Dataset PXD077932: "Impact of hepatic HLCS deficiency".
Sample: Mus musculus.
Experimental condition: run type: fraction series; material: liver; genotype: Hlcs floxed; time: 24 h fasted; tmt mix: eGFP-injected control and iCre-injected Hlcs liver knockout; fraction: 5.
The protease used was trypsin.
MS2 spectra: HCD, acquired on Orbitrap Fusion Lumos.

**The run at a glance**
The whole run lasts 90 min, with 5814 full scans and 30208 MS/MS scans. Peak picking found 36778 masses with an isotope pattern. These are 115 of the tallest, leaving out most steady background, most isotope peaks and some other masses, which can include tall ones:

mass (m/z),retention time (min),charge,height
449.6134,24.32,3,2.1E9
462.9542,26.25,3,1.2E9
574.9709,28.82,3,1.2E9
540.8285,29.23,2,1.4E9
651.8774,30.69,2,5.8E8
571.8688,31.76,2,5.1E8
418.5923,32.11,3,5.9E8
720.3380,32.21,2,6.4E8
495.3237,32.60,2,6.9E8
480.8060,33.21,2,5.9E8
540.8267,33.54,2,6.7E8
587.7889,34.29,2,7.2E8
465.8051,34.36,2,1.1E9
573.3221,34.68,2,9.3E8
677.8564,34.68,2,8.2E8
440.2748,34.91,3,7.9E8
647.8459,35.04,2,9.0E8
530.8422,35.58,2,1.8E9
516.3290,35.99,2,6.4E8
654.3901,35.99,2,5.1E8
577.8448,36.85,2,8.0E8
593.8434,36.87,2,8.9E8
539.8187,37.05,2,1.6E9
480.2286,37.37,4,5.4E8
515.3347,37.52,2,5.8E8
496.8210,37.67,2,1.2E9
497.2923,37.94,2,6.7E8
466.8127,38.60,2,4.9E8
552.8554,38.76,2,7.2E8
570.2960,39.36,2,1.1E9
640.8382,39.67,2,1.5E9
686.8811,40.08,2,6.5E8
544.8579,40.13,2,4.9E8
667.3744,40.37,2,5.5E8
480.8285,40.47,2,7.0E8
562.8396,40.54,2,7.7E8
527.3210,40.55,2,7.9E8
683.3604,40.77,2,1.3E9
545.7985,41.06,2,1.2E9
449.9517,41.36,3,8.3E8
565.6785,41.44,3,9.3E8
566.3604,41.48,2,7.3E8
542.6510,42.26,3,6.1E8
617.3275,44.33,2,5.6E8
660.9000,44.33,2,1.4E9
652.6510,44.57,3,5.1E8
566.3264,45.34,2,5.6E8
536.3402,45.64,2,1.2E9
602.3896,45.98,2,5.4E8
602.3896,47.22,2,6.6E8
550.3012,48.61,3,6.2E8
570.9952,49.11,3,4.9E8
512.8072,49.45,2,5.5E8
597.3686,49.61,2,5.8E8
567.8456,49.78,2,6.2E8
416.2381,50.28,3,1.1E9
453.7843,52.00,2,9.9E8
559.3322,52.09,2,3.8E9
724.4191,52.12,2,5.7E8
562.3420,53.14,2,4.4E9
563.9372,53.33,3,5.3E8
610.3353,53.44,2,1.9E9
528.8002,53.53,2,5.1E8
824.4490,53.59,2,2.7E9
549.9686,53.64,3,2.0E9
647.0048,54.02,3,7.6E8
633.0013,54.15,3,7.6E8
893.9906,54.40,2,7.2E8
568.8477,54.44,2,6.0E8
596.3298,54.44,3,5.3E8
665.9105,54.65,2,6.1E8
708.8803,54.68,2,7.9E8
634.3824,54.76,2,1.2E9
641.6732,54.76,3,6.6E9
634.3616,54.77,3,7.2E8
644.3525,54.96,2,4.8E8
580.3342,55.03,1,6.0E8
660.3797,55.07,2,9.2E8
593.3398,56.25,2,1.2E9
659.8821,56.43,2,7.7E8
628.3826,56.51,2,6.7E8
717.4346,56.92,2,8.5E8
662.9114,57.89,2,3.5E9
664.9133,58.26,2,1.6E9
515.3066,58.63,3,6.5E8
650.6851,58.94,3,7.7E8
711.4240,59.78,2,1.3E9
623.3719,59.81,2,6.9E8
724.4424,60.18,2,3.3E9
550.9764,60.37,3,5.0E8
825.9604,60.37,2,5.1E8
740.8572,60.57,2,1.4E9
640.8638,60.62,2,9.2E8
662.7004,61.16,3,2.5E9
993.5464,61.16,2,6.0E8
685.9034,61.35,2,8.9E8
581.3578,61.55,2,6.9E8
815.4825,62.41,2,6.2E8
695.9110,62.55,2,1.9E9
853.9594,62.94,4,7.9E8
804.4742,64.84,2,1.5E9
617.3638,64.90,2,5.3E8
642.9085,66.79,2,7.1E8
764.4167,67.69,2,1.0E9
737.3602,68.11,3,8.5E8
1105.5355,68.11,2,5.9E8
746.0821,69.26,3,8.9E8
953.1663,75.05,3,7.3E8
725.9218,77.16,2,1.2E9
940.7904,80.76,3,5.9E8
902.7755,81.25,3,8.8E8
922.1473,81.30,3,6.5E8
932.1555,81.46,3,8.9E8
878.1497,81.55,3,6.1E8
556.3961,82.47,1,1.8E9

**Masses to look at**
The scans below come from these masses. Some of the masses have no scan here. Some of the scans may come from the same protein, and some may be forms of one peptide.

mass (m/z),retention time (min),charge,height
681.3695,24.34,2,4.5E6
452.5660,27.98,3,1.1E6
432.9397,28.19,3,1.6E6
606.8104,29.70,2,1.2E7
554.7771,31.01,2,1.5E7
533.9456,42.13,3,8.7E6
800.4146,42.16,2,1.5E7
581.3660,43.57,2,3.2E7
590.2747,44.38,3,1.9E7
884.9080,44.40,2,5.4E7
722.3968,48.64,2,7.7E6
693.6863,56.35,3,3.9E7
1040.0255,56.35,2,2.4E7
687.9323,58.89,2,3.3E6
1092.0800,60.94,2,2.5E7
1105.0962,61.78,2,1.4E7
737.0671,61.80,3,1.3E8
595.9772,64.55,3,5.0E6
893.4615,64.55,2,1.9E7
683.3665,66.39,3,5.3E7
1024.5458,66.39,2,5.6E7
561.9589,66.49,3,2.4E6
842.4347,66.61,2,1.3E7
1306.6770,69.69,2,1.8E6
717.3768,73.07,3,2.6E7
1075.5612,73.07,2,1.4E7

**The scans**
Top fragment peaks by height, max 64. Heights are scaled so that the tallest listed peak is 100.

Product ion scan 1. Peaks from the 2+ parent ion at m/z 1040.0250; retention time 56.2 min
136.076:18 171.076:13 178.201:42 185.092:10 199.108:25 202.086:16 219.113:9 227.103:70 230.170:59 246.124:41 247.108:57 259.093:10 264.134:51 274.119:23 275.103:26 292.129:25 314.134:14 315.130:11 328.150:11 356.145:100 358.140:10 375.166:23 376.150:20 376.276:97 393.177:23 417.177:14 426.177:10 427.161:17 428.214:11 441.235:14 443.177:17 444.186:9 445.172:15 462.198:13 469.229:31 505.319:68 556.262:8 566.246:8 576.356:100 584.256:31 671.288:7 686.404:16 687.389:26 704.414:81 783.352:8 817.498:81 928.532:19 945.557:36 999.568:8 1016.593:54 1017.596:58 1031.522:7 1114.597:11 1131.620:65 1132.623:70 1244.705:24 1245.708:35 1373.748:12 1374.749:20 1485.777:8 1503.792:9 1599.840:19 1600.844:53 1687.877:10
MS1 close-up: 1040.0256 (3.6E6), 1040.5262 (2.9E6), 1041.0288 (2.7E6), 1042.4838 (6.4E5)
Marked peaks:
mz,ion
376.276,y1
505.319,y2
576.356,y3
704.414,y4
817.498,y5
945.557,y6
1016.593,y7
1131.620,y8
1244.705,y9
1373.748,y10
1599.840,y12
292.129,b2
393.177,b3
686.404,y4-H2O
928.532,y6-NH3
999.568,y7-NH3
1114.597,y8-NH3
1485.777,y11-NH3
274.119,b2-H2O
275.103,b2-NH3
375.166,b3-H2O
376.150,b3-NH3
462.198,b4-H2O
264.134,a2
1031.522,prec-NH3++
185.092,int SP
199.108,int PE-CO
227.103,int PE
259.093,int EE
314.134,int SPE
315.130,int DAQ
356.145,int PEE
428.214,int IDAQ
443.177,int SPEE
469.229,int PEEI
584.256,int PEEID
136.076,immonium Y
230.170,intact tag
1017.596,y7 13C
1132.623,y8 13C
1245.708,y9 13C
Candidate sequences:
* QYTSPEEIDAQLQAEK(+229.16) | high
Protein: 28 kDa heat- and acid-stable phosphoprotein (Pdap1, Q3UHX2)

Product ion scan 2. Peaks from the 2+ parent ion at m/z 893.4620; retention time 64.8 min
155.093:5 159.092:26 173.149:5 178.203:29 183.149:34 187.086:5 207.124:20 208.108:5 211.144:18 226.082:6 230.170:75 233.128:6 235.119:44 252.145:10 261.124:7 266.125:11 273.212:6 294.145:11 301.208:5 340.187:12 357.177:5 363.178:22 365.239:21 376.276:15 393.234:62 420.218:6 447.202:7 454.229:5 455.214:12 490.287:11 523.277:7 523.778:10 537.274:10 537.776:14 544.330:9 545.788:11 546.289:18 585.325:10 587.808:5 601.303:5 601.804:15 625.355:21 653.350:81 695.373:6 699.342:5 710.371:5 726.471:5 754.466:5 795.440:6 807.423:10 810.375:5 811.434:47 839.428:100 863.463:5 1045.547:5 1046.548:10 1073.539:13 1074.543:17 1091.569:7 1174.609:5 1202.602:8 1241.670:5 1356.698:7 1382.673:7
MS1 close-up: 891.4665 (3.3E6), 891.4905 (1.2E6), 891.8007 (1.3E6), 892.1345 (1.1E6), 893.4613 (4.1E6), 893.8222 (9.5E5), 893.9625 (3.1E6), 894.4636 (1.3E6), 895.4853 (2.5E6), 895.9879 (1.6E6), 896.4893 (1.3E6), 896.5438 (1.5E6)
Marked peaks:
mz,ion
585.325,y5
393.234,b1
490.287,b2
653.350,b3
839.428,b4
1073.539,b6
537.274,b6++
601.303,b7++
357.177,y3-H2O
695.373,y6-H2O
365.239,a1
625.355,a3
811.434,a4
1045.547,a6
340.187,int PIE
363.178,int PHQ
447.202,int PYW
454.229,int PIEN
159.092,immonium W
230.170,intact tag
537.776,b6++ 13C
Candidate sequences:
* (+229.16)-YPYWPHQPIENL | high
Protein: ATP synthase peripheral stalk subunit d, mitochondrial (Atp5pd, Q9DCX2)

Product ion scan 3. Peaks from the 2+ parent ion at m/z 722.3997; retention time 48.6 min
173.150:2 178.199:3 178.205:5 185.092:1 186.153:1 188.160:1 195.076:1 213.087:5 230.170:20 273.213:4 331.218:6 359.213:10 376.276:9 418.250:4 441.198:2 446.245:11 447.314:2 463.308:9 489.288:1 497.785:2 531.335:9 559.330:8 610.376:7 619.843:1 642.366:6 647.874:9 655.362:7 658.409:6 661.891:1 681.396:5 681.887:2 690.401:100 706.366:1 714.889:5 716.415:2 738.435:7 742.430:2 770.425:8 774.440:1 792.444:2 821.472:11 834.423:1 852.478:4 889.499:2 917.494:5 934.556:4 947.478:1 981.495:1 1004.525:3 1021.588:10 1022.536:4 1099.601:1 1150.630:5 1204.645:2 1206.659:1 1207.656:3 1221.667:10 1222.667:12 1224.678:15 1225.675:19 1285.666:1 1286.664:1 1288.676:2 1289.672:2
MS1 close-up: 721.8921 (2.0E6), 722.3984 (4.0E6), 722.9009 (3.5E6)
Marked peaks:
mz,ion
376.276,y1
463.308,y2
610.376,y3
738.435,y4
359.213,b1
446.245,b2
559.330,b3
706.366,b4
834.423,b5
981.495,b6
821.472,y5-CH4SO
934.556,y6-CH4SO
1021.588,y7-CH4SO
642.366,b4-CH4SO
770.425,b5-CH4SO
917.494,b6-CH4SO
1004.525,b7-CH4SO
331.218,a1
418.250,a2
531.335,a3
690.401,prec-CH4SO++
230.170,intact tag
Candidate sequences:
* (+229.16)-ESLM(+15.99)QFSK(+229.16) | high
Protein: Regulator of nonsense transcripts 1 (Upf1, Q9EPU0)

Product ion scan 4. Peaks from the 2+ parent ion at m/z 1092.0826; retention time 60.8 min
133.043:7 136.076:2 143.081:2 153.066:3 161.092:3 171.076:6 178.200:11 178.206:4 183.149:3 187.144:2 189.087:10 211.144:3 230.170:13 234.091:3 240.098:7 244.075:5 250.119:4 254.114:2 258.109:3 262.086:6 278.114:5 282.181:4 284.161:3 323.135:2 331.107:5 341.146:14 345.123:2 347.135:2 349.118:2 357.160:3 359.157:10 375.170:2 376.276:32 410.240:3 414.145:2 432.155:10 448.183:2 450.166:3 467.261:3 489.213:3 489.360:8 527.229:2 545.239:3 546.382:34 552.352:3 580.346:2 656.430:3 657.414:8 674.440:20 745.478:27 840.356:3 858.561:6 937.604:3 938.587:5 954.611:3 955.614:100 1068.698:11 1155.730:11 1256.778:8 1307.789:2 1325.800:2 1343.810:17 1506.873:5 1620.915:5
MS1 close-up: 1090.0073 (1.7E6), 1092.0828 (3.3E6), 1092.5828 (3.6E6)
Marked peaks:
mz,ion
376.276,y1
489.360,y2
546.382,y3
674.440,y4
745.478,y5
858.561,y6
955.614,y7
1068.698,y8
1155.730,y9
1256.778,y10
1343.810,y11
1506.873,y12
1620.915,y13
189.087,b2
349.118,b3
450.166,b4
840.356,b7
656.430,y4-H2O
657.414,y4-NH3
938.587,y7-NH3
1325.800,y11-H2O
171.076,b2-H2O
331.107,b3-H2O
432.155,b4-H2O
545.239,b5-H2O
161.092,a2
183.149,int LP-CO
211.144,int LP
234.091,int TC(+57.02)-CO
244.075,int TC(+57.02)-H2O
250.119,int NY-CO
262.086,int TC(+57.02)
278.114,int NY
282.181,int PLA
357.160,int C(+57.02)TI-H2O
375.170,int C(+57.02)TI
410.240,int PLAQ
467.261,int PLAQG
489.213,int C(+57.02)TIN
580.346,int PLAQGI
133.043,immonium C(cam)
136.076,immonium Y
230.170,intact tag
Candidate sequences:
* STC(+57.02)TINYSTSLPLAQGIK(+229.16) | high
Protein: Alpha-aminoadipic semialdehyde dehydrogenase (Aldh7a1, Q9DBF1)

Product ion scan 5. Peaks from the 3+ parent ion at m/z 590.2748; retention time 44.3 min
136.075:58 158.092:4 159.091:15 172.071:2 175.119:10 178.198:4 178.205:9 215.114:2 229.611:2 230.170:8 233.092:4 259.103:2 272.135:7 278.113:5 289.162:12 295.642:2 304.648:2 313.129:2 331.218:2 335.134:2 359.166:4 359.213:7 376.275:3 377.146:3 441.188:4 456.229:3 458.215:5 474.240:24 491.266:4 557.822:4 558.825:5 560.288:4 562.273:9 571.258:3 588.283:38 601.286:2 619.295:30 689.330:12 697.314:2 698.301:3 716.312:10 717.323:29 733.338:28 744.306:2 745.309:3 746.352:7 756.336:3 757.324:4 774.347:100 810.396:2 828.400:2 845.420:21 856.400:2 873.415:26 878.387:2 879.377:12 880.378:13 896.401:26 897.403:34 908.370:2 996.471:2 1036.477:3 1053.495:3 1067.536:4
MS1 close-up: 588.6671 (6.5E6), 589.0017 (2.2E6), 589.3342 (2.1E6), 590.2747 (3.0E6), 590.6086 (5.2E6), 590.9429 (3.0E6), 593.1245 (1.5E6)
Marked peaks:
mz,ion
175.119,y1
289.162,y3
562.273,y5
619.295,y6
733.338,y7
896.401,y8
359.213,b1
474.240,b2
588.283,b3
717.323,b4
774.347,b5
873.415,b6
1036.477,b7
158.092,y1-NH3
215.114,y2-NH3
272.135,y3-NH3
458.215,y4-NH3
229.611,y4-NH3++
601.286,y6-H2O
716.312,y7-NH3
878.387,y8-H2O
879.377,y8-NH3
456.229,b2-H2O
571.258,b3-NH3
756.336,b5-H2O
757.324,b5-NH3
331.218,a1
560.288,a3
689.330,a4
746.352,a5
845.420,a6
172.071,int NG
259.103,int NGS
278.113,int YN
335.134,int YNG
136.075,immonium Y
159.091,immonium W
230.170,intact tag
Candidate sequences:
* (+229.16)-EDNEGVYNGSWGGR | high
Protein: Alpha-aminoadipic semialdehyde dehydrogenase (Aldh7a1, Q9DBF1)

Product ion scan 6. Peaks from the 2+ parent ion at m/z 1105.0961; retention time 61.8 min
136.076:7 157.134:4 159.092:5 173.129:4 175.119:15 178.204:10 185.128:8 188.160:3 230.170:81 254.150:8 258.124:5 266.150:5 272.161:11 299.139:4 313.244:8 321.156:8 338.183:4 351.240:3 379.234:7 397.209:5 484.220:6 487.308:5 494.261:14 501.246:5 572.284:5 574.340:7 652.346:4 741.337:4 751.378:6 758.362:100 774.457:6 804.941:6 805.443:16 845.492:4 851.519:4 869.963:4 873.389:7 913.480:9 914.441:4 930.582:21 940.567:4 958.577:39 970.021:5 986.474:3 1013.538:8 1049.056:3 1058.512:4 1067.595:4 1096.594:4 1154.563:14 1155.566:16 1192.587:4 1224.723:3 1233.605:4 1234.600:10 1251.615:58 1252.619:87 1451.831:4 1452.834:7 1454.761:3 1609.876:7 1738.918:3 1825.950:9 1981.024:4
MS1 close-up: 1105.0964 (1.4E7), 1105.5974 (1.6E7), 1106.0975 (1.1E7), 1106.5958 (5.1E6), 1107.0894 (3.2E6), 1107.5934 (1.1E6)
Marked peaks:
mz,ion
175.119,y1
338.183,y2
501.246,y3
572.284,y4
758.362,y5
873.389,y6
986.474,y7
1154.563,y9
1251.615,y10
804.941,y11++
185.128,b2
272.161,b3
958.577,b7
1451.831,b12
321.156,y2-NH3
484.220,y3-NH3
741.337,y5-NH3
1233.605,y10-H2O
1234.600,y10-NH3
254.150,b3-H2O
940.567,b7-H2O
157.134,a2
930.582,a7
1096.594,prec-NH3++
258.124,int WA
266.150,int PPA
379.234,int PPAI
397.209,int PAID
487.308,int EK(+229.16)
494.261,int PPAID
574.340,int SEK(+229.16)
136.076,immonium Y
159.092,immonium W
230.170,intact tag
1155.566,y9 13C
1252.619,y10 13C
1452.834,b12 13C
Candidate sequences:
* LASLSEK(+229.16)PPAIDWAYYR | high
Protein: ATP synthase peripheral stalk subunit d, mitochondrial (Atp5pd, Q9DCX2)

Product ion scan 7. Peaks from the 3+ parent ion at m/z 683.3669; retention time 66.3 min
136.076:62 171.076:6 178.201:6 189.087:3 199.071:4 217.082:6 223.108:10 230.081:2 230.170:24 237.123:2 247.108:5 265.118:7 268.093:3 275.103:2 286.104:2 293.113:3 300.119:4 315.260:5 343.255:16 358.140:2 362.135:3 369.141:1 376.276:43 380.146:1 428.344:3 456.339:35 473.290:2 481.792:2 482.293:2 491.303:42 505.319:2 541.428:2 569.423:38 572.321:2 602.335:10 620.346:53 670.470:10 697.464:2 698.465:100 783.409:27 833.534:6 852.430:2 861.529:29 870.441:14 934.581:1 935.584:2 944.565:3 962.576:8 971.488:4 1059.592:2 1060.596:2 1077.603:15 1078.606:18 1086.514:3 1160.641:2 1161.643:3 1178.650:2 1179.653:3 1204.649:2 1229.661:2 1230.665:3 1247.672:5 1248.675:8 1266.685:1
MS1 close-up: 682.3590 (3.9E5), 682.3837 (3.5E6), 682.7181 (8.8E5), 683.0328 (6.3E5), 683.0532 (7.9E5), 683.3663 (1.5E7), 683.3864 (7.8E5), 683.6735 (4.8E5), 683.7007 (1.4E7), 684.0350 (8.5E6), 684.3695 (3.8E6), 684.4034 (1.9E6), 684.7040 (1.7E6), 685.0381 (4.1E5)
Marked peaks:
mz,ion
376.276,y1
491.303,y2
620.346,y3
783.409,y4
870.441,y5
971.488,y6
1086.514,y7
343.255,b1
456.339,b2
569.423,b3
698.465,b4
861.529,b5
962.576,b6
1077.603,b7
1178.650,b8
473.290,y2-H2O
602.335,y3-H2O
852.430,y5-H2O
944.565,b6-H2O
1059.592,b7-H2O
1160.641,b8-H2O
1247.672,b9-H2O
315.260,a1
428.344,a2
541.428,a3
670.470,a4
833.534,a5
934.581,a6
171.076,int TS-H2O
189.087,int TS
199.071,int TD-H2O
217.082,int TD
237.123,int YT-CO
247.108,int YT-H2O
265.118,int YT
275.103,int EY-H2O
293.113,int EY
362.135,int YTD-H2O
380.146,int YTD
136.076,immonium Y
230.170,intact tag
935.584,a6 13C
1060.596,b7-H2O 13C
1078.606,b7 13C
1161.643,b8-H2O 13C
Candidate sequences:
* (+229.16)-LLLEYTDTSYEDK(+229.16) | high
Protein: Glutathione S-transferase Mu 2 (Gstm2, P15626)

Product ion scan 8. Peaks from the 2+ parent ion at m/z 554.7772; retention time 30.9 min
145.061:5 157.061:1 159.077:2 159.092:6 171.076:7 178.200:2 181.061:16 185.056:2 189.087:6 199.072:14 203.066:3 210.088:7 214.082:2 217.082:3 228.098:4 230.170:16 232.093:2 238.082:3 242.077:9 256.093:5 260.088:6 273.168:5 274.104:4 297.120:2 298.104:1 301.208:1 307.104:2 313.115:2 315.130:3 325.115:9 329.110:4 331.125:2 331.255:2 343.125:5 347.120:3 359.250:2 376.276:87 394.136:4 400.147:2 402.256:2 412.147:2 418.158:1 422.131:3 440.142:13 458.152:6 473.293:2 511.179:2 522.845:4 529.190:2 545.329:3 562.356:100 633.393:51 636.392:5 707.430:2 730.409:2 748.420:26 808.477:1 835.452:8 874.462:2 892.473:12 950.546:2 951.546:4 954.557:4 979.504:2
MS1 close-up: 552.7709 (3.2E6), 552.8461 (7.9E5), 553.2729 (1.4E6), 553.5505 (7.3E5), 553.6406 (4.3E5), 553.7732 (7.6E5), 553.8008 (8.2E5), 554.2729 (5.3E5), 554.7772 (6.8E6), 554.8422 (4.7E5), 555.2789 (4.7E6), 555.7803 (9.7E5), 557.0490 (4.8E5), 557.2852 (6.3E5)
Marked peaks:
mz,ion
376.276,y1
562.356,y2
633.393,y3
748.420,y4
835.452,y5
892.473,y6
979.504,y7
217.082,b2
274.104,b3
359.250,y1-NH3
545.329,y2-NH3
730.409,y4-H2O
874.462,y6-H2O
199.072,b2-H2O
256.093,b3-H2O
343.125,b4-H2O
458.152,b5-H2O
529.190,b6-H2O
189.087,a2
145.061,int SG
185.056,int SD-H2O
203.066,int SD
214.082,int SGS-H2O
232.093,int SGS
242.077,int GSD-H2O
260.088,int GSD
331.125,int GSDA
347.120,int SGSD
159.092,immonium W
230.170,intact tag
Candidate sequences:
* ESGSDAWK(+229.16) | high
Protein: Alpha-aminoadipic semialdehyde dehydrogenase (Aldh7a1, Q9DBF1)

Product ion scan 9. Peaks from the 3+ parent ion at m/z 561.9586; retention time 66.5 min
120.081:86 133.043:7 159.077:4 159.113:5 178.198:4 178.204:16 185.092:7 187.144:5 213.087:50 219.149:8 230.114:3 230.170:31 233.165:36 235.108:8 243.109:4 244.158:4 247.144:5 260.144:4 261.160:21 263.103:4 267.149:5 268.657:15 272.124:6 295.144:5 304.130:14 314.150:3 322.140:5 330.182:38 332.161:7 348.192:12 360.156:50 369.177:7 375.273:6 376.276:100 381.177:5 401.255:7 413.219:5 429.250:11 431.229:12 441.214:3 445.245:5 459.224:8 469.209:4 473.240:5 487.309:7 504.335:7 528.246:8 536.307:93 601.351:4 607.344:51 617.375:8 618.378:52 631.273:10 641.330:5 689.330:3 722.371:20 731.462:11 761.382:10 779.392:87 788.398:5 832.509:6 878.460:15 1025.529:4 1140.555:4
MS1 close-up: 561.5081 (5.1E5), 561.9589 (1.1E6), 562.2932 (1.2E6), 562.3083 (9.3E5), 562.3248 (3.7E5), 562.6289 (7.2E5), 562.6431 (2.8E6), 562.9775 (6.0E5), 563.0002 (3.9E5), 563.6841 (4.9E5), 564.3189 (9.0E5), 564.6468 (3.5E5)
Marked peaks:
mz,ion
376.276,y1
536.307,y2
268.657,y2++
607.344,y3
722.371,y4
779.392,y5
878.460,y6
1025.529,y7
1140.555,y8
261.160,b2
348.192,b3
260.144,y2-NH3++
761.382,y5-H2O
330.182,b3-H2O
429.250,b4-H2O
641.330,b6-H2O
788.398,b7-H2O
233.165,a2
185.092,int PD-CO
213.087,int PD
219.149,int FV-CO
235.108,int FS
247.144,int FV
263.103,int DF
272.124,int VGD
360.156,int PDF
431.229,int FSVP
459.224,int VPDF
631.273,int PDFVGD
120.081,immonium F
133.043,immonium C(cam)
230.170,intact tag
Candidate sequences:
* LFSVPDFVGDAC(+57.02)K(+229.16) | high
Protein: Major vault protein (Mvp, Q9EQK5)

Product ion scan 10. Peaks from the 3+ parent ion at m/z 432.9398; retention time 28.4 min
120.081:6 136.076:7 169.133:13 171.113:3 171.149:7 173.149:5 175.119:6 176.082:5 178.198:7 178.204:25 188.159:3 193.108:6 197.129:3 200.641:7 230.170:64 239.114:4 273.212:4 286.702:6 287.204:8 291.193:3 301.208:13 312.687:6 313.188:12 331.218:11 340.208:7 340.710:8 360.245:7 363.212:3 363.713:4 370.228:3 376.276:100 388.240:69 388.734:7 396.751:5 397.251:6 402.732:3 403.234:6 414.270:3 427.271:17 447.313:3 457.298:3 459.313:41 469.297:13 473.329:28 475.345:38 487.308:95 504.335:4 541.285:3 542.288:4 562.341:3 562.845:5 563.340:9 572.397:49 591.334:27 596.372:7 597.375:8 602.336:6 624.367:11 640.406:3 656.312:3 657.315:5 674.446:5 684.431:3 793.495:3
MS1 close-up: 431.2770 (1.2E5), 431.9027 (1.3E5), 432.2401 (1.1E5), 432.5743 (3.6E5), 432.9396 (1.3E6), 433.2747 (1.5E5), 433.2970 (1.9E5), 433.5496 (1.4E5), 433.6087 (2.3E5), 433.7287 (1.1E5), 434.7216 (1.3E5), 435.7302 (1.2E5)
Marked peaks:
mz,ion
376.276,y1
475.345,y2
572.397,y3
286.702,y3++
301.208,b1
388.240,b2
487.308,b3
624.367,b4
312.687,b4++
363.212,b5++
396.751,y5-H2O++
370.228,b2-H2O
469.297,b3-H2O
402.732,b6-H2O++
273.212,a1
360.245,a2
459.313,a3
596.372,a4
169.133,int PV-CO
197.129,int PV
239.114,int HT
230.170,intact tag
Candidate sequences:
* (+229.16)-ASVHTPVK(+229.16) | high
Protein: Arf-GAP with coiled-coil, ANK repeat and PH domain-containing protein 2 (Acap2, Q6ZQK5)

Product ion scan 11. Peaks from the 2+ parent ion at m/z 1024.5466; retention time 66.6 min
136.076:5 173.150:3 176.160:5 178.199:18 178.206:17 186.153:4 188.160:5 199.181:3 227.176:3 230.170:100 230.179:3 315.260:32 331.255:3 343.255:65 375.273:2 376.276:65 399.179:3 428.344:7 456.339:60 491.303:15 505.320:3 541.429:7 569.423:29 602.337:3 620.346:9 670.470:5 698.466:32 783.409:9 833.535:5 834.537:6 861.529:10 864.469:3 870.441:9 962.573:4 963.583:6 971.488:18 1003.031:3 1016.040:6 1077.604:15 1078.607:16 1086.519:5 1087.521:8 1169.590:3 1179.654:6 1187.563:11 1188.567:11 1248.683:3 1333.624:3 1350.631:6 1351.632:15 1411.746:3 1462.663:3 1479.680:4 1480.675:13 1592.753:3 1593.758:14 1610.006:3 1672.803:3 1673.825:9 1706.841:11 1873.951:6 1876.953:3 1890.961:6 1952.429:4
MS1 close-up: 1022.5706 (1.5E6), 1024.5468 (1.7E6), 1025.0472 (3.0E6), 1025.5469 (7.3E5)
Same neutral mass as scan 7, at another charge and at about the same time. Recurring here: scan 7's b7, y1, y2, y3, y4, y5, y6 and y7.
Marked peaks:
mz,ion
376.276,y1
491.303,y2
620.346,y3
783.409,y4
870.441,y5
971.488,y6
1086.519,y7
1187.563,y8
1350.631,y9
1479.680,y10
1592.753,y11
343.255,b1
456.339,b2
569.423,b3
698.466,b4
861.529,b5
962.573,b6
1077.604,b7
1672.803,b12
602.337,y3-H2O
315.260,a1
428.344,a2
541.429,a3
670.470,a4
833.535,a5
1016.040,prec-NH3++
199.181,int LL-CO
227.176,int LL
136.076,immonium Y
230.170,intact tag
1078.607,b7 13C
1188.567,y8 13C
Candidate sequences:
* (+229.16)-LLLEYTDTSYEDK(+229.16) | high
Protein: Glutathione S-transferase Mu 2 (Gstm2, P15626)

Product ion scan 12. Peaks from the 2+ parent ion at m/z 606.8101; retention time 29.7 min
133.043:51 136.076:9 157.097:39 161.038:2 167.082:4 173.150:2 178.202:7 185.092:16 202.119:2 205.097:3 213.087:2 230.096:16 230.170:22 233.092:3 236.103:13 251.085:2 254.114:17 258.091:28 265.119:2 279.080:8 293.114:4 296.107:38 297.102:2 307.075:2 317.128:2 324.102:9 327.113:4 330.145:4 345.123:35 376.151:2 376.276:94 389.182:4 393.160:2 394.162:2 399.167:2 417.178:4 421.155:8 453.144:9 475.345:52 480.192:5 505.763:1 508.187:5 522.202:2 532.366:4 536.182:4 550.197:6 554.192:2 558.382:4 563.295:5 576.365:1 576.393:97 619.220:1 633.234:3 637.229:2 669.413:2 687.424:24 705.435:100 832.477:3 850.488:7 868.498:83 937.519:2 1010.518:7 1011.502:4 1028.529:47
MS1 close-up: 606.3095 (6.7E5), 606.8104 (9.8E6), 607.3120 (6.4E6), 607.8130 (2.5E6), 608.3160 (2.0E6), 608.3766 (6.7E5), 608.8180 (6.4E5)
Marked peaks:
mz,ion
376.276,y1
475.345,y2
576.393,y3
705.435,y4
868.498,y5
1028.529,y6
563.295,y7++
185.092,b2
345.123,b3
508.187,b4
637.229,b5
558.382,y3-H2O
687.424,y4-H2O
850.488,y5-H2O
1010.518,y6-H2O
1011.502,y6-NH3
505.763,y6-H2O++
167.082,b2-H2O
327.113,b3-H2O
619.220,b5-H2O
157.097,a2
317.128,a3
480.192,a4
230.096,int PC(+57.02)-CO
258.091,int PC(+57.02)
265.119,int YE-CO
293.114,int YE
296.107,int C(+57.02)Y-CO
324.102,int C(+57.02)Y
376.151,int YET-H2O
394.162,int YET
421.155,int PC(+57.02)Y
453.144,int C(+57.02)YE
550.197,int PC(+57.02)YE
554.192,int C(+57.02)YET
133.043,immonium C(cam)
136.076,immonium Y
230.170,intact tag
Candidate sequences:
* SPC(+57.02)YETVK(+229.16) | high
Protein: Tetraspanin-4 (Tspan4, Q9DCK3)

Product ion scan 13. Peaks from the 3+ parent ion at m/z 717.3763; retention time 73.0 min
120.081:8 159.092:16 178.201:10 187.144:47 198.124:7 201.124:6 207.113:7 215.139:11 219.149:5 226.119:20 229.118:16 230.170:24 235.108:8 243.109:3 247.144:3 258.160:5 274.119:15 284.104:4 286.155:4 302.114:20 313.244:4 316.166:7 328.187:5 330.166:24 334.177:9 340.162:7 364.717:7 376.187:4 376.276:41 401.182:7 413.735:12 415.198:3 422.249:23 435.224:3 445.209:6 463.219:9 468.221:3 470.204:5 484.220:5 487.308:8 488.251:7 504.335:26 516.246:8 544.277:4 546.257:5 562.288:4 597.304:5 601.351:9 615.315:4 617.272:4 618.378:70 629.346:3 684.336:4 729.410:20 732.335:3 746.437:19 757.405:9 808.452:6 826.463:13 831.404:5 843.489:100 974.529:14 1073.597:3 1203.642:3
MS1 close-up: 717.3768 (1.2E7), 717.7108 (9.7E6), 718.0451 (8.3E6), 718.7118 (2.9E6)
Marked peaks:
mz,ion
376.276,y1
504.335,y2
618.378,y3
746.437,y4
843.489,y5
422.249,y5++
974.529,y6
1073.597,y7
215.139,b2
330.166,b3
516.246,b4
615.315,b5
487.308,y2-NH3
601.351,y3-NH3
729.410,y4-NH3
826.463,y5-NH3
413.735,y5-NH3++
597.304,b5-H2O
684.336,b6-H2O
831.404,b7-H2O
187.144,a2
488.251,a4
198.124,int PQ-CO
201.124,int ID-CO
207.113,int SF-CO
219.149,int FV-CO
226.119,int PQ
229.118,int ID
235.108,int SF
243.109,int QN
247.144,int FV
258.160,int WV-CO
274.119,int DW-CO
286.155,int WV
302.114,int DW
316.166,int VSF-H2O
328.187,int VEV
334.177,int VSF
340.162,int PQN
376.187,int FVE
401.182,int DWV
415.198,int IDW
463.219,int SFVE
468.221,int PQNQ
120.081,immonium F
159.092,immonium W
230.170,intact tag
Candidate sequences:
* TIDWVSFVEVMPQNQK(+229.16) | high
Protein: ATP synthase peripheral stalk subunit d, mitochondrial (Atp5pd, Q9DCX2)

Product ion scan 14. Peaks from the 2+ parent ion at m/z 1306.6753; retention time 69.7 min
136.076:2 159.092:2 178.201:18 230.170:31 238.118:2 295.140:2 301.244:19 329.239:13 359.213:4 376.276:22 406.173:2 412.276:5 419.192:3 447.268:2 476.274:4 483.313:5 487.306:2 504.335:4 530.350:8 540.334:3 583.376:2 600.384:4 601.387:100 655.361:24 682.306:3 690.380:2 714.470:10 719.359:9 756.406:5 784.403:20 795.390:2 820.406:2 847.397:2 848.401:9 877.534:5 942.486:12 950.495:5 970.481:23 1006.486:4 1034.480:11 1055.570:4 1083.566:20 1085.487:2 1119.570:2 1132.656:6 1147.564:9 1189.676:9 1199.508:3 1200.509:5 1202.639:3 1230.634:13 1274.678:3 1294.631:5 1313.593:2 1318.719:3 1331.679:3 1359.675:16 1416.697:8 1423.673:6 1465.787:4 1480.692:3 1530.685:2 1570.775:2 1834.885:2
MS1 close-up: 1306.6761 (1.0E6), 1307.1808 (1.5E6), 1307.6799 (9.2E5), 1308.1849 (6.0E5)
Marked peaks:
mz,ion
376.276,y1
504.335,y2
601.387,y3
714.470,y4
877.534,y5
1132.656,y8
1189.676,y9
1318.719,y10
1465.787,y11
329.239,b1
476.274,b2
719.359,b5
848.401,b6
1034.480,b7
1147.564,b8
1294.631,b9
1423.673,b10
1480.692,b11
487.306,y2-NH3
583.376,y3-H2O
412.276,b2-CH4SO
483.313,b3-CH4SO
540.334,b4-CH4SO
655.361,b5-CH4SO
784.403,b6-CH4SO
970.481,b7-CH4SO
1083.566,b8-CH4SO
1230.634,b9-CH4SO
1359.675,b10-CH4SO
1416.697,b11-CH4SO
1570.775,b13-CH4SO
1834.885,b15-CH4SO
301.244,a1
820.406,a6
1006.486,a7
1119.570,a8
1274.678,prec-CH4SO++
419.192,int PGTY
136.076,immonium Y
159.092,immonium W
230.170,intact tag
Candidate sequences:
* (+229.16)-VM(+15.99)AGDEWLFEGPGTYIPQK(+229.16) | high
Protein: Major vault protein (Mvp, Q9EQK5)
Looks chimeric with: (+229.16)-EYC(+57.02)ISSDDLFSLPYC(+57.02)PGK(+229.16) [z=2] - y3 530.350, b3 682.306, y4 690.380, b4 795.390, y6 950.495, b8 1199.508

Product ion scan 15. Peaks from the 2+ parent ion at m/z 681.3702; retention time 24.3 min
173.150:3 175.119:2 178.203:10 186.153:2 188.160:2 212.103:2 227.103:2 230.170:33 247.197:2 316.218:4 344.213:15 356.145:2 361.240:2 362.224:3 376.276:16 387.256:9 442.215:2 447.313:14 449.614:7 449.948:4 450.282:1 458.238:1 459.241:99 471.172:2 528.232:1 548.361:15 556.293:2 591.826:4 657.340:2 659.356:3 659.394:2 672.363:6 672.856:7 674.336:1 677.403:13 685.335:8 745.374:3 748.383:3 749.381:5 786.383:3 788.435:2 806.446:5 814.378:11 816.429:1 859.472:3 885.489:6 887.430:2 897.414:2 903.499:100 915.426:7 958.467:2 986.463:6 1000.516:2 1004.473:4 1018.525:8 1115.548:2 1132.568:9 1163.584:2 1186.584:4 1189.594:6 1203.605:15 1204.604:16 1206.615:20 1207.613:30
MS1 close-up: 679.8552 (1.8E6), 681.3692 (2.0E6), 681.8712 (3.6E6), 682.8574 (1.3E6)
Marked peaks:
mz,ion
376.276,y1
447.313,y2
548.361,y3
677.403,y4
806.446,y5
903.499,y6
1018.525,y7
344.213,b1
459.241,b2
556.293,b3
685.335,b4
814.378,b5
915.426,b6
986.463,b7
659.394,y4-H2O
788.435,y5-H2O
885.489,y6-H2O
1000.516,y7-H2O
442.215,b2-NH3
897.414,b6-H2O
316.218,a1
657.340,a4
786.383,a5
887.430,a6
958.467,a7
672.363,prec-H2O++
672.856,prec-NH3++
227.103,int PE
356.145,int PEE
471.172,int DPEE
528.232,int PEETA
230.170,intact tag
Candidate sequences:
* (+229.16)-NDPEETAK(+229.16) | high
Protein: Major vault protein (Mvp, Q9EQK5)

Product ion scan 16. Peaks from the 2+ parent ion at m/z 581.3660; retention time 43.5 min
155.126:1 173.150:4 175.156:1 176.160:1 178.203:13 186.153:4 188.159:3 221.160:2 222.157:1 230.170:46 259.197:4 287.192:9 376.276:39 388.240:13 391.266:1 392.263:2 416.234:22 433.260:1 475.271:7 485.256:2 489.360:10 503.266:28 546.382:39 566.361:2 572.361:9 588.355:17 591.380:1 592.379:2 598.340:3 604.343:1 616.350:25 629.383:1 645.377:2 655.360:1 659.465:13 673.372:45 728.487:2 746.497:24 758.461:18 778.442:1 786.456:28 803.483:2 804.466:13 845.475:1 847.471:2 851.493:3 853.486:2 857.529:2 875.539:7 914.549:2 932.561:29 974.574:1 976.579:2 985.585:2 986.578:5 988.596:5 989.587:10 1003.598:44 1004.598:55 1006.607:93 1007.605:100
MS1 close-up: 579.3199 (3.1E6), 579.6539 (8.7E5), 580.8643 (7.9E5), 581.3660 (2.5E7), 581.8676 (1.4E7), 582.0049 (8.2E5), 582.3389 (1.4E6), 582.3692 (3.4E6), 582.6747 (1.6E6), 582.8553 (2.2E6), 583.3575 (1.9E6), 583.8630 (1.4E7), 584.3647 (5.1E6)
Marked peaks:
mz,ion
376.276,y1
489.360,y2
546.382,y3
659.465,y4
746.497,y5
875.539,y6
287.192,b1
416.234,b2
503.266,b3
616.350,b4
673.372,b5
786.456,b6
728.487,y5-H2O
857.529,y6-H2O
485.256,b3-H2O
598.340,b4-H2O
655.360,b5-H2O
259.197,a1
388.240,a2
475.271,a3
588.355,a4
645.377,a5
758.461,a6
572.361,prec-H2O++
230.170,intact tag
Candidate sequences:
* (+229.16)-GESLGIK(+229.16) | high
Protein: Cysteine and glycine-rich protein 1 (Csrp1, P97315)

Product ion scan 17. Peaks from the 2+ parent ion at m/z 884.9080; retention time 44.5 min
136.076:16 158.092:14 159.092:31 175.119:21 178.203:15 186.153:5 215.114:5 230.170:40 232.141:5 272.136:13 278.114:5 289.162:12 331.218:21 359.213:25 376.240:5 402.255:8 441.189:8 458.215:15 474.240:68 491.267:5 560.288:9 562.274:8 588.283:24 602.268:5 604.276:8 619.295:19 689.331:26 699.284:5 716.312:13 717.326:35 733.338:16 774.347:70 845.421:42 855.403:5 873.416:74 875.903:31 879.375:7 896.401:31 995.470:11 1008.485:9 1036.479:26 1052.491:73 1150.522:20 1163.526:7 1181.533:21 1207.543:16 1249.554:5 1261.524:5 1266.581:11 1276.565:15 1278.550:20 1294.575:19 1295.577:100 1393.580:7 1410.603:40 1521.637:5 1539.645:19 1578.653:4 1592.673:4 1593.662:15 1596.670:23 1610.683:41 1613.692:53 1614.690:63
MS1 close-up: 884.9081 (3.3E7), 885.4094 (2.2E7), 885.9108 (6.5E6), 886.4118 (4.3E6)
The same neutral mass as scan 5, at another charge and at about the same time. Recurring here: that scan's b6, b7, y1, y3, y5, y6, y7 and y8.
Marked peaks:
mz,ion
175.119,y1
232.141,y2
289.162,y3
562.274,y5
619.295,y6
733.338,y7
896.401,y8
995.470,y9
1052.491,y10
1181.533,y11
1295.577,y12
1410.603,y13
359.213,b1
474.240,b2
588.283,b3
717.326,b4
774.347,b5
873.416,b6
1036.479,b7
1150.522,b8
1207.543,b9
1294.575,b10
158.092,y1-NH3
215.114,y2-NH3
272.136,y3-NH3
458.215,y4-NH3
602.268,y6-NH3
716.312,y7-NH3
879.375,y8-NH3
1163.526,y11-H2O
1278.550,y12-NH3
1393.580,y13-NH3
855.403,b6-H2O
1276.565,b10-H2O
331.218,a1
560.288,a3
689.331,a4
845.421,a6
1008.485,a7
1266.581,a10
875.903,prec-H2O++
278.114,int YN
136.076,immonium Y
159.092,immonium W
230.170,intact tag
Candidate sequences:
* (+229.16)-EDNEGVYNGSWGGR | high
Protein: Alpha-aminoadipic semialdehyde dehydrogenase (Aldh7a1, Q9DBF1)

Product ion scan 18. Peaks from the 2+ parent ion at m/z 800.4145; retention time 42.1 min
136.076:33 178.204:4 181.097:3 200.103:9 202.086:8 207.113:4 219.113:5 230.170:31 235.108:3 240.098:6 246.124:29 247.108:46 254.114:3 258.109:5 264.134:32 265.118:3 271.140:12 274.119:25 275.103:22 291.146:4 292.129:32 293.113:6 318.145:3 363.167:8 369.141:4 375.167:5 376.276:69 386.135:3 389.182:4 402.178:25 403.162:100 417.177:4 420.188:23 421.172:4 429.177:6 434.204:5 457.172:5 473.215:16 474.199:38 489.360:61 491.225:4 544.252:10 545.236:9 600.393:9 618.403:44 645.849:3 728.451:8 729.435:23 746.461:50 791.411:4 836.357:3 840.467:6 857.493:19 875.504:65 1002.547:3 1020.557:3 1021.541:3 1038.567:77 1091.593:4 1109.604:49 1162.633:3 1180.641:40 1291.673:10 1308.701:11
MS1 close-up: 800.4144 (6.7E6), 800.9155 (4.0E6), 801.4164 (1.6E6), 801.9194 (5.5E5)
Marked peaks:
mz,ion
376.276,y1
489.360,y2
618.403,y3
746.461,y4
875.504,y5
1038.567,y6
1109.604,y7
1180.641,y8
1308.701,y9
292.129,b2
420.188,b3
491.225,b4
600.393,y3-H2O
728.451,y4-H2O
729.435,y4-NH3
857.493,y5-H2O
1020.557,y6-H2O
1021.541,y6-NH3
1091.593,y7-H2O
1162.633,y8-H2O
1291.673,y9-NH3
645.849,y9-H2O++
274.119,b2-H2O
275.103,b2-NH3
402.178,b3-H2O
403.162,b3-NH3
473.215,b4-H2O
474.199,b4-NH3
544.252,b5-H2O
545.236,b5-NH3
836.357,b7-H2O
264.134,a2
791.411,prec-H2O++
200.103,int QA
207.113,int AY-CO
235.108,int AY
240.098,int EQ-H2O
258.109,int EQ
265.118,int YE-CO
271.140,int QAA
293.113,int YE
363.167,int YQA
421.172,int YEQ
434.204,int YQAA
136.076,immonium Y
230.170,intact tag
Candidate sequences:
* QYQAAYEQELK(+229.16) | high
Protein: Annexin A3 (Anxa3, O35639)

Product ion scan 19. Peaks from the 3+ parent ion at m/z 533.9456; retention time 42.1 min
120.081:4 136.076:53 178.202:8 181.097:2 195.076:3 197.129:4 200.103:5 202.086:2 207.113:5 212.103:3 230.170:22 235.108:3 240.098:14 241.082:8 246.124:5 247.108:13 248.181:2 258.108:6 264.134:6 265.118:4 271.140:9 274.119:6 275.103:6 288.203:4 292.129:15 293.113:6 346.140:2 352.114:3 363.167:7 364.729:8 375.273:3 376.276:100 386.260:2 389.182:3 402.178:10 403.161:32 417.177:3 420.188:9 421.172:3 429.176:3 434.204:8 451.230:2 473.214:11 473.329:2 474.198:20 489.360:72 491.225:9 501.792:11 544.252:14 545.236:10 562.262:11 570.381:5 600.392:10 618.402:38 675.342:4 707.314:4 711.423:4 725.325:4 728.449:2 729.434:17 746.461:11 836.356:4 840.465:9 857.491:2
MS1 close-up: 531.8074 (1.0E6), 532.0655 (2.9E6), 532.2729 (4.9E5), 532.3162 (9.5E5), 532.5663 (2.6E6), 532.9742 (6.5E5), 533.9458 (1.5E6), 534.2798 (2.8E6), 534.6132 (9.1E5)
The same neutral mass as scan 18, at another charge and at about the same time. Shared peaks include that scan's b2, b3, b4, y1, y2, y3 and y4.
Marked peaks:
mz,ion
376.276,y1
489.360,y2
618.402,y3
746.461,y4
292.129,b2
420.188,b3
491.225,b4
562.262,b5
725.325,b6
600.392,y3-H2O
728.449,y4-H2O
729.434,y4-NH3
364.729,y4-H2O++
857.491,y5-H2O
274.119,b2-H2O
275.103,b2-NH3
402.178,b3-H2O
403.161,b3-NH3
473.214,b4-H2O
474.198,b4-NH3
544.252,b5-H2O
545.236,b5-NH3
707.314,b6-H2O
836.356,b7-H2O
264.134,a2
200.103,int QA
207.113,int AY-CO
235.108,int AY
240.098,int EQ-H2O
258.108,int EQ
265.118,int YE-CO
271.140,int QAA
293.113,int YE
363.167,int YQA
421.172,int YEQ
434.204,int YQAA
136.076,immonium Y
230.170,intact tag
Candidate sequences:
* QYQAAYEQELK(+229.16) | high
Protein: Annexin A3 (Anxa3, O35639)

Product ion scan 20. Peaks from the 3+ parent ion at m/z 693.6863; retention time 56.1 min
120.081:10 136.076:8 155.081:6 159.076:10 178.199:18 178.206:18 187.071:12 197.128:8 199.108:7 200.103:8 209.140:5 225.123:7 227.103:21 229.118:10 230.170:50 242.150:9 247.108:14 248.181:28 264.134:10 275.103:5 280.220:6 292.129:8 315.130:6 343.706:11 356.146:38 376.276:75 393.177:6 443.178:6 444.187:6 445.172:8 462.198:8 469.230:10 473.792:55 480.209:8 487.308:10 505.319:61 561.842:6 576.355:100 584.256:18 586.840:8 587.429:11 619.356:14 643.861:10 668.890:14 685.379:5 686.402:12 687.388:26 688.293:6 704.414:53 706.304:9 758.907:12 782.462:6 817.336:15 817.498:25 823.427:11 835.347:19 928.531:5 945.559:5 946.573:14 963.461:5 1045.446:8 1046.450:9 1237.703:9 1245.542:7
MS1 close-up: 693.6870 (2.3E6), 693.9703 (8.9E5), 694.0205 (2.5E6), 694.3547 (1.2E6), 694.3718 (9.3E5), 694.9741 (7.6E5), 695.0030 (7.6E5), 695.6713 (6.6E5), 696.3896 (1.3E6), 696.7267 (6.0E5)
The same neutral mass as scan 1, at another charge and at about the same time. Shared peaks include scan 1's b2, b3, y1, y2, y3, y4, y5 and y6.
Marked peaks:
mz,ion
376.276,y1
505.319,y2
576.355,y3
704.414,y4
817.498,y5
945.559,y6
292.129,b2
393.177,b3
480.209,b4
706.304,b6
835.347,b7
487.308,y2-H2O
686.402,y4-H2O
343.706,y4-H2O++
928.531,y6-NH3
275.103,b2-NH3
462.198,b4-H2O
688.293,b6-H2O
817.336,b7-H2O
1045.446,b9-H2O
264.134,a2
159.076,int DA-CO
187.071,int DA
199.108,int PE-CO
200.103,int AQ
227.103,int PE
229.118,int ID
242.150,int QL
315.130,int DAQ
356.146,int PEE
443.178,int SPEE
469.230,int PEEI
584.256,int PEEID
136.076,immonium Y
230.170,intact tag
1046.450,b9-H2O 13C
Candidate sequences:
* QYTSPEEIDAQLQAEK(+229.16) | high
Protein: 28 kDa heat- and acid-stable phosphoprotein (Pdap1, Q3UHX2)

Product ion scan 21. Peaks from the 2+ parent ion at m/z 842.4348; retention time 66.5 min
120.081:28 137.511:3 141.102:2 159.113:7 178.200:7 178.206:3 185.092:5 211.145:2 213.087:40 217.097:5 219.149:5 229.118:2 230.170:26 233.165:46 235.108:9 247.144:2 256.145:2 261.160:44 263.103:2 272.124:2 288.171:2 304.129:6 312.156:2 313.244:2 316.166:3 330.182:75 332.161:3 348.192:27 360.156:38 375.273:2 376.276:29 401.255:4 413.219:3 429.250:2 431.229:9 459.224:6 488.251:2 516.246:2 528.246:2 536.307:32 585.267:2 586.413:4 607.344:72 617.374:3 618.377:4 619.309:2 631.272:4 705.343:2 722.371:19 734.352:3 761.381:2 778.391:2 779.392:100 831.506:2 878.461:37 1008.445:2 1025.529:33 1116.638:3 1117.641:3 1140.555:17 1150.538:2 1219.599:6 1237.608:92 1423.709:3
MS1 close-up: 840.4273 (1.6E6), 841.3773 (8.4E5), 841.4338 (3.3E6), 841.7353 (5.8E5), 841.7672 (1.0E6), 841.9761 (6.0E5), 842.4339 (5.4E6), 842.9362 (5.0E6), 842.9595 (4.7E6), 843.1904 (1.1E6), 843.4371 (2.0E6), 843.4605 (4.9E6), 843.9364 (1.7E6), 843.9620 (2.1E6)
The same neutral mass as scan 9, in a different charge state and at about the same time. Recurring here: that scan's y1, y2, y3, y4, y5, y6, y7 and y8.
Marked peaks:
mz,ion
376.276,y1
536.307,y2
607.344,y3
722.371,y4
779.392,y5
878.461,y6
1025.529,y7
1140.555,y8
1237.608,y9
619.309,y9++
1423.709,y11
261.160,b2
348.192,b3
705.343,y4-NH3
761.381,y5-H2O
1219.599,y9-H2O
330.182,b3-H2O
429.250,b4-H2O
233.165,a2
185.092,int PD-CO
213.087,int PD
217.097,int FS-H2O
219.149,int FV-CO
235.108,int FS
247.144,int FV
263.103,int DF
272.124,int VGD
312.156,int VPD
360.156,int PDF
431.229,int FSVP
459.224,int VPDF
516.246,int PDFVG
631.272,int PDFVGD
120.081,immonium F
230.170,intact tag
Candidate sequences:
* LFSVPDFVGDAC(+57.02)K(+229.16) | high
Protein: Major vault protein (Mvp, Q9EQK5)

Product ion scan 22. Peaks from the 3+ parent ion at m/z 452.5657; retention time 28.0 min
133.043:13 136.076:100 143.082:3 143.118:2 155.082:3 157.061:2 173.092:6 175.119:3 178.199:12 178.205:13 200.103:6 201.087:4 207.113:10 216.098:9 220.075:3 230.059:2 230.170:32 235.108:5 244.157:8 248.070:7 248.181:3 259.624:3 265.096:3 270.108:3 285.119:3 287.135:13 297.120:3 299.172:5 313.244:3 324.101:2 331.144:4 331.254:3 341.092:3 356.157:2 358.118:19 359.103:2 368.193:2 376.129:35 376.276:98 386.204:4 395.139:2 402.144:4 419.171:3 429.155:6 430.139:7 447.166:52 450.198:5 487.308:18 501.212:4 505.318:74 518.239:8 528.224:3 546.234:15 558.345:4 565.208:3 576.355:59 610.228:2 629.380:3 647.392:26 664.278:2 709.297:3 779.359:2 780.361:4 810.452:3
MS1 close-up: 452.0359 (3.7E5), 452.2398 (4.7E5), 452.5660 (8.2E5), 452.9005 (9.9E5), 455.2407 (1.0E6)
Marked peaks:
mz,ion
376.276,y1
505.318,y2
576.355,y3
647.392,y4
810.452,y5
248.070,b2
376.129,b3
447.166,b4
546.234,b5
709.297,b6
487.308,y2-H2O
244.157,y2-H2O++
558.345,y3-H2O
629.380,y4-H2O
230.059,b2-H2O
358.118,b3-H2O
359.103,b3-NH3
429.155,b4-H2O
430.139,b4-NH3
528.224,b5-H2O
133.043,a1
220.075,a2
419.171,a4
518.239,a5
143.082,int AA
173.092,int AE-CO
200.103,int QA
201.087,int AE
207.113,int YA-CO
216.098,int SQ
235.108,int YA
287.135,int SQA
299.172,int QAV
386.204,int SQAV
136.076,immonium Y
230.170,intact tag
Candidate sequences:
* C(+57.02)SQAVYAAEK(+229.16) | high
Protein: Cysteine and glycine-rich protein 1 (Csrp1, P97315)

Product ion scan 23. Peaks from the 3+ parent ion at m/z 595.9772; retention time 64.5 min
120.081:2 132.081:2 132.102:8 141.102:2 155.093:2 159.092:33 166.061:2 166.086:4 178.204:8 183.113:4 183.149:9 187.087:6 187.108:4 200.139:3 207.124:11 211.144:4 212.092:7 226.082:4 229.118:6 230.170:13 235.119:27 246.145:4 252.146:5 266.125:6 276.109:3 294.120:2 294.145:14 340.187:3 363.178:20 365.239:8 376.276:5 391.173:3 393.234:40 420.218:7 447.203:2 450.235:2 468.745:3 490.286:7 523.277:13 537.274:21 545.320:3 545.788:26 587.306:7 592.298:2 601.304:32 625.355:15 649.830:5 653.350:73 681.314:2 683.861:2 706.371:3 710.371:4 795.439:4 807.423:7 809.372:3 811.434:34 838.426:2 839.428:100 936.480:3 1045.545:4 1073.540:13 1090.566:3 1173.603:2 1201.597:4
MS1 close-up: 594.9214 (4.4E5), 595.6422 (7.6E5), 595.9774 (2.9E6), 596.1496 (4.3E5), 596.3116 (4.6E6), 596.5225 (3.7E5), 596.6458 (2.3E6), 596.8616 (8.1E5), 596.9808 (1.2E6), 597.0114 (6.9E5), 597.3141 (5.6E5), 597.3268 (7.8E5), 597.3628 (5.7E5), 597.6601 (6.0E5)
Same neutral mass as scan 2, in a different charge state and at about the same time. Recurring here: that scan's b1, b2, b3, b4, b6, b6++ and b7++.
Marked peaks:
mz,ion
132.102,y1
246.145,y2
393.234,b1
490.286,b2
653.350,b3
839.428,b4
936.480,b5
1073.540,b6
537.274,b6++
1201.597,b7
601.304,b7++
649.830,b8++
706.371,b9++
229.118,y2-NH3
592.298,b7-H2O++
365.239,a1
625.355,a3
811.434,a4
1045.545,a6
1173.603,a7
183.149,int PI-CO
207.124,int PH-CO
211.144,int PI
235.119,int PH
266.125,int HQ
340.187,int PIE
363.178,int PHQ
447.203,int PYW
681.314,int PYWPH
809.372,int PYWPHQ
159.092,immonium W
230.170,intact tag
Candidate sequences:
* (+229.16)-YPYWPHQPIENL | high
Protein: ATP synthase peripheral stalk subunit d, mitochondrial (Atp5pd, Q9DCX2)

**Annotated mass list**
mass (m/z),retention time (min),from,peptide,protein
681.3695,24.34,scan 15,(+229.16)-NDPEETAK(+229.16),Mvp
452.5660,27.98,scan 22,C(+57.02)SQAVYAAEK(+229.16),Csrp1
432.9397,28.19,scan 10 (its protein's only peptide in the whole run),(+229.16)-ASVHTPVK(+229.16),Acap2 (rests on one peptide)
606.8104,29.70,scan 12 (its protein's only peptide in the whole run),SPC(+57.02)YETVK(+229.16),Tspan4 (rests on one peptide)
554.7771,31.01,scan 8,ESGSDAWK(+229.16),Aldh7a1
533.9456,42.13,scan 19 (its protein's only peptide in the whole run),QYQAAYEQELK(+229.16),Anxa3 (rests on one peptide)
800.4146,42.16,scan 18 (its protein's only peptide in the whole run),QYQAAYEQELK(+229.16),Anxa3 (rests on one peptide)
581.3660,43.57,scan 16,(+229.16)-GESLGIK(+229.16),Csrp1
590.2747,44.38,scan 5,(+229.16)-EDNEGVYNGSWGGR,Aldh7a1
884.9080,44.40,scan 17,(+229.16)-EDNEGVYNGSWGGR,Aldh7a1
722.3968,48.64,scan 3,(+229.16)-ESLM(+15.99)QFSK(+229.16),Upf1
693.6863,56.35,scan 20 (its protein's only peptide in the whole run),QYTSPEEIDAQLQAEK(+229.16),Pdap1 (rests on one peptide)
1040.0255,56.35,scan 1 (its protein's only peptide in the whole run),QYTSPEEIDAQLQAEK(+229.16),Pdap1 (rests on one peptide)
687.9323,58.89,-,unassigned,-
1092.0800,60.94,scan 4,STC(+57.02)TINYSTSLPLAQGIK(+229.16),Aldh7a1
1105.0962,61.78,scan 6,LASLSEK(+229.16)PPAIDWAYYR,Atp5pd
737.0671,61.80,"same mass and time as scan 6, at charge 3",LASLSEK(+229.16)PPAIDWAYYR,Atp5pd
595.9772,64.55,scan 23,(+229.16)-YPYWPHQPIENL,Atp5pd
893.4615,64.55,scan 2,(+229.16)-YPYWPHQPIENL,Atp5pd
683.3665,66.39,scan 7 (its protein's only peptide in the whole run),(+229.16)-LLLEYTDTSYEDK(+229.16),Gstm2 (rests on one peptide)
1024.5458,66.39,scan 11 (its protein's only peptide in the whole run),(+229.16)-LLLEYTDTSYEDK(+229.16),Gstm2 (rests on one peptide)
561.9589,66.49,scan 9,LFSVPDFVGDAC(+57.02)K(+229.16),Mvp
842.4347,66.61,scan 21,LFSVPDFVGDAC(+57.02)K(+229.16),Mvp
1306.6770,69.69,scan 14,(+229.16)-VM(+15.99)AGDEWLFEGPGTYIPQK(+229.16),Mvp
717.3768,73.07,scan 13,TIDWVSFVEVMPQNQK(+229.16),Atp5pd
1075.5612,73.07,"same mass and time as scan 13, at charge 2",TIDWVSFVEVMPQNQK(+229.16),Atp5pd

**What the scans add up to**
- Scans 2, 6, 13 and 23: 3 peptides of ATP synthase peripheral stalk subunit d, mitochondrial (Atp5pd, Q9DCX2). These scans cover residues 10-25, 42-58 and 150-161 of its 161 residues.
- Scans 4, 5, 8 and 17: 3 peptides of Alpha-aminoadipic semialdehyde dehydrogenase (Aldh7a1, Q9DBF1). These scans cover residues 49-62, 507-514 and 520-537 of its 539 residues.
- Scans 9, 14, 15 and 21: 3 peptides of Major vault protein (Mvp, Q9EQK5). These scans cover residues 137-155 and 553-573 of its 861 residues.
- Scans 16 and 22: 2 peptides of Cysteine and glycine-rich protein 1 (Csrp1, P97315). These scans cover residues 85-91 and 122-131 of its 193 residues.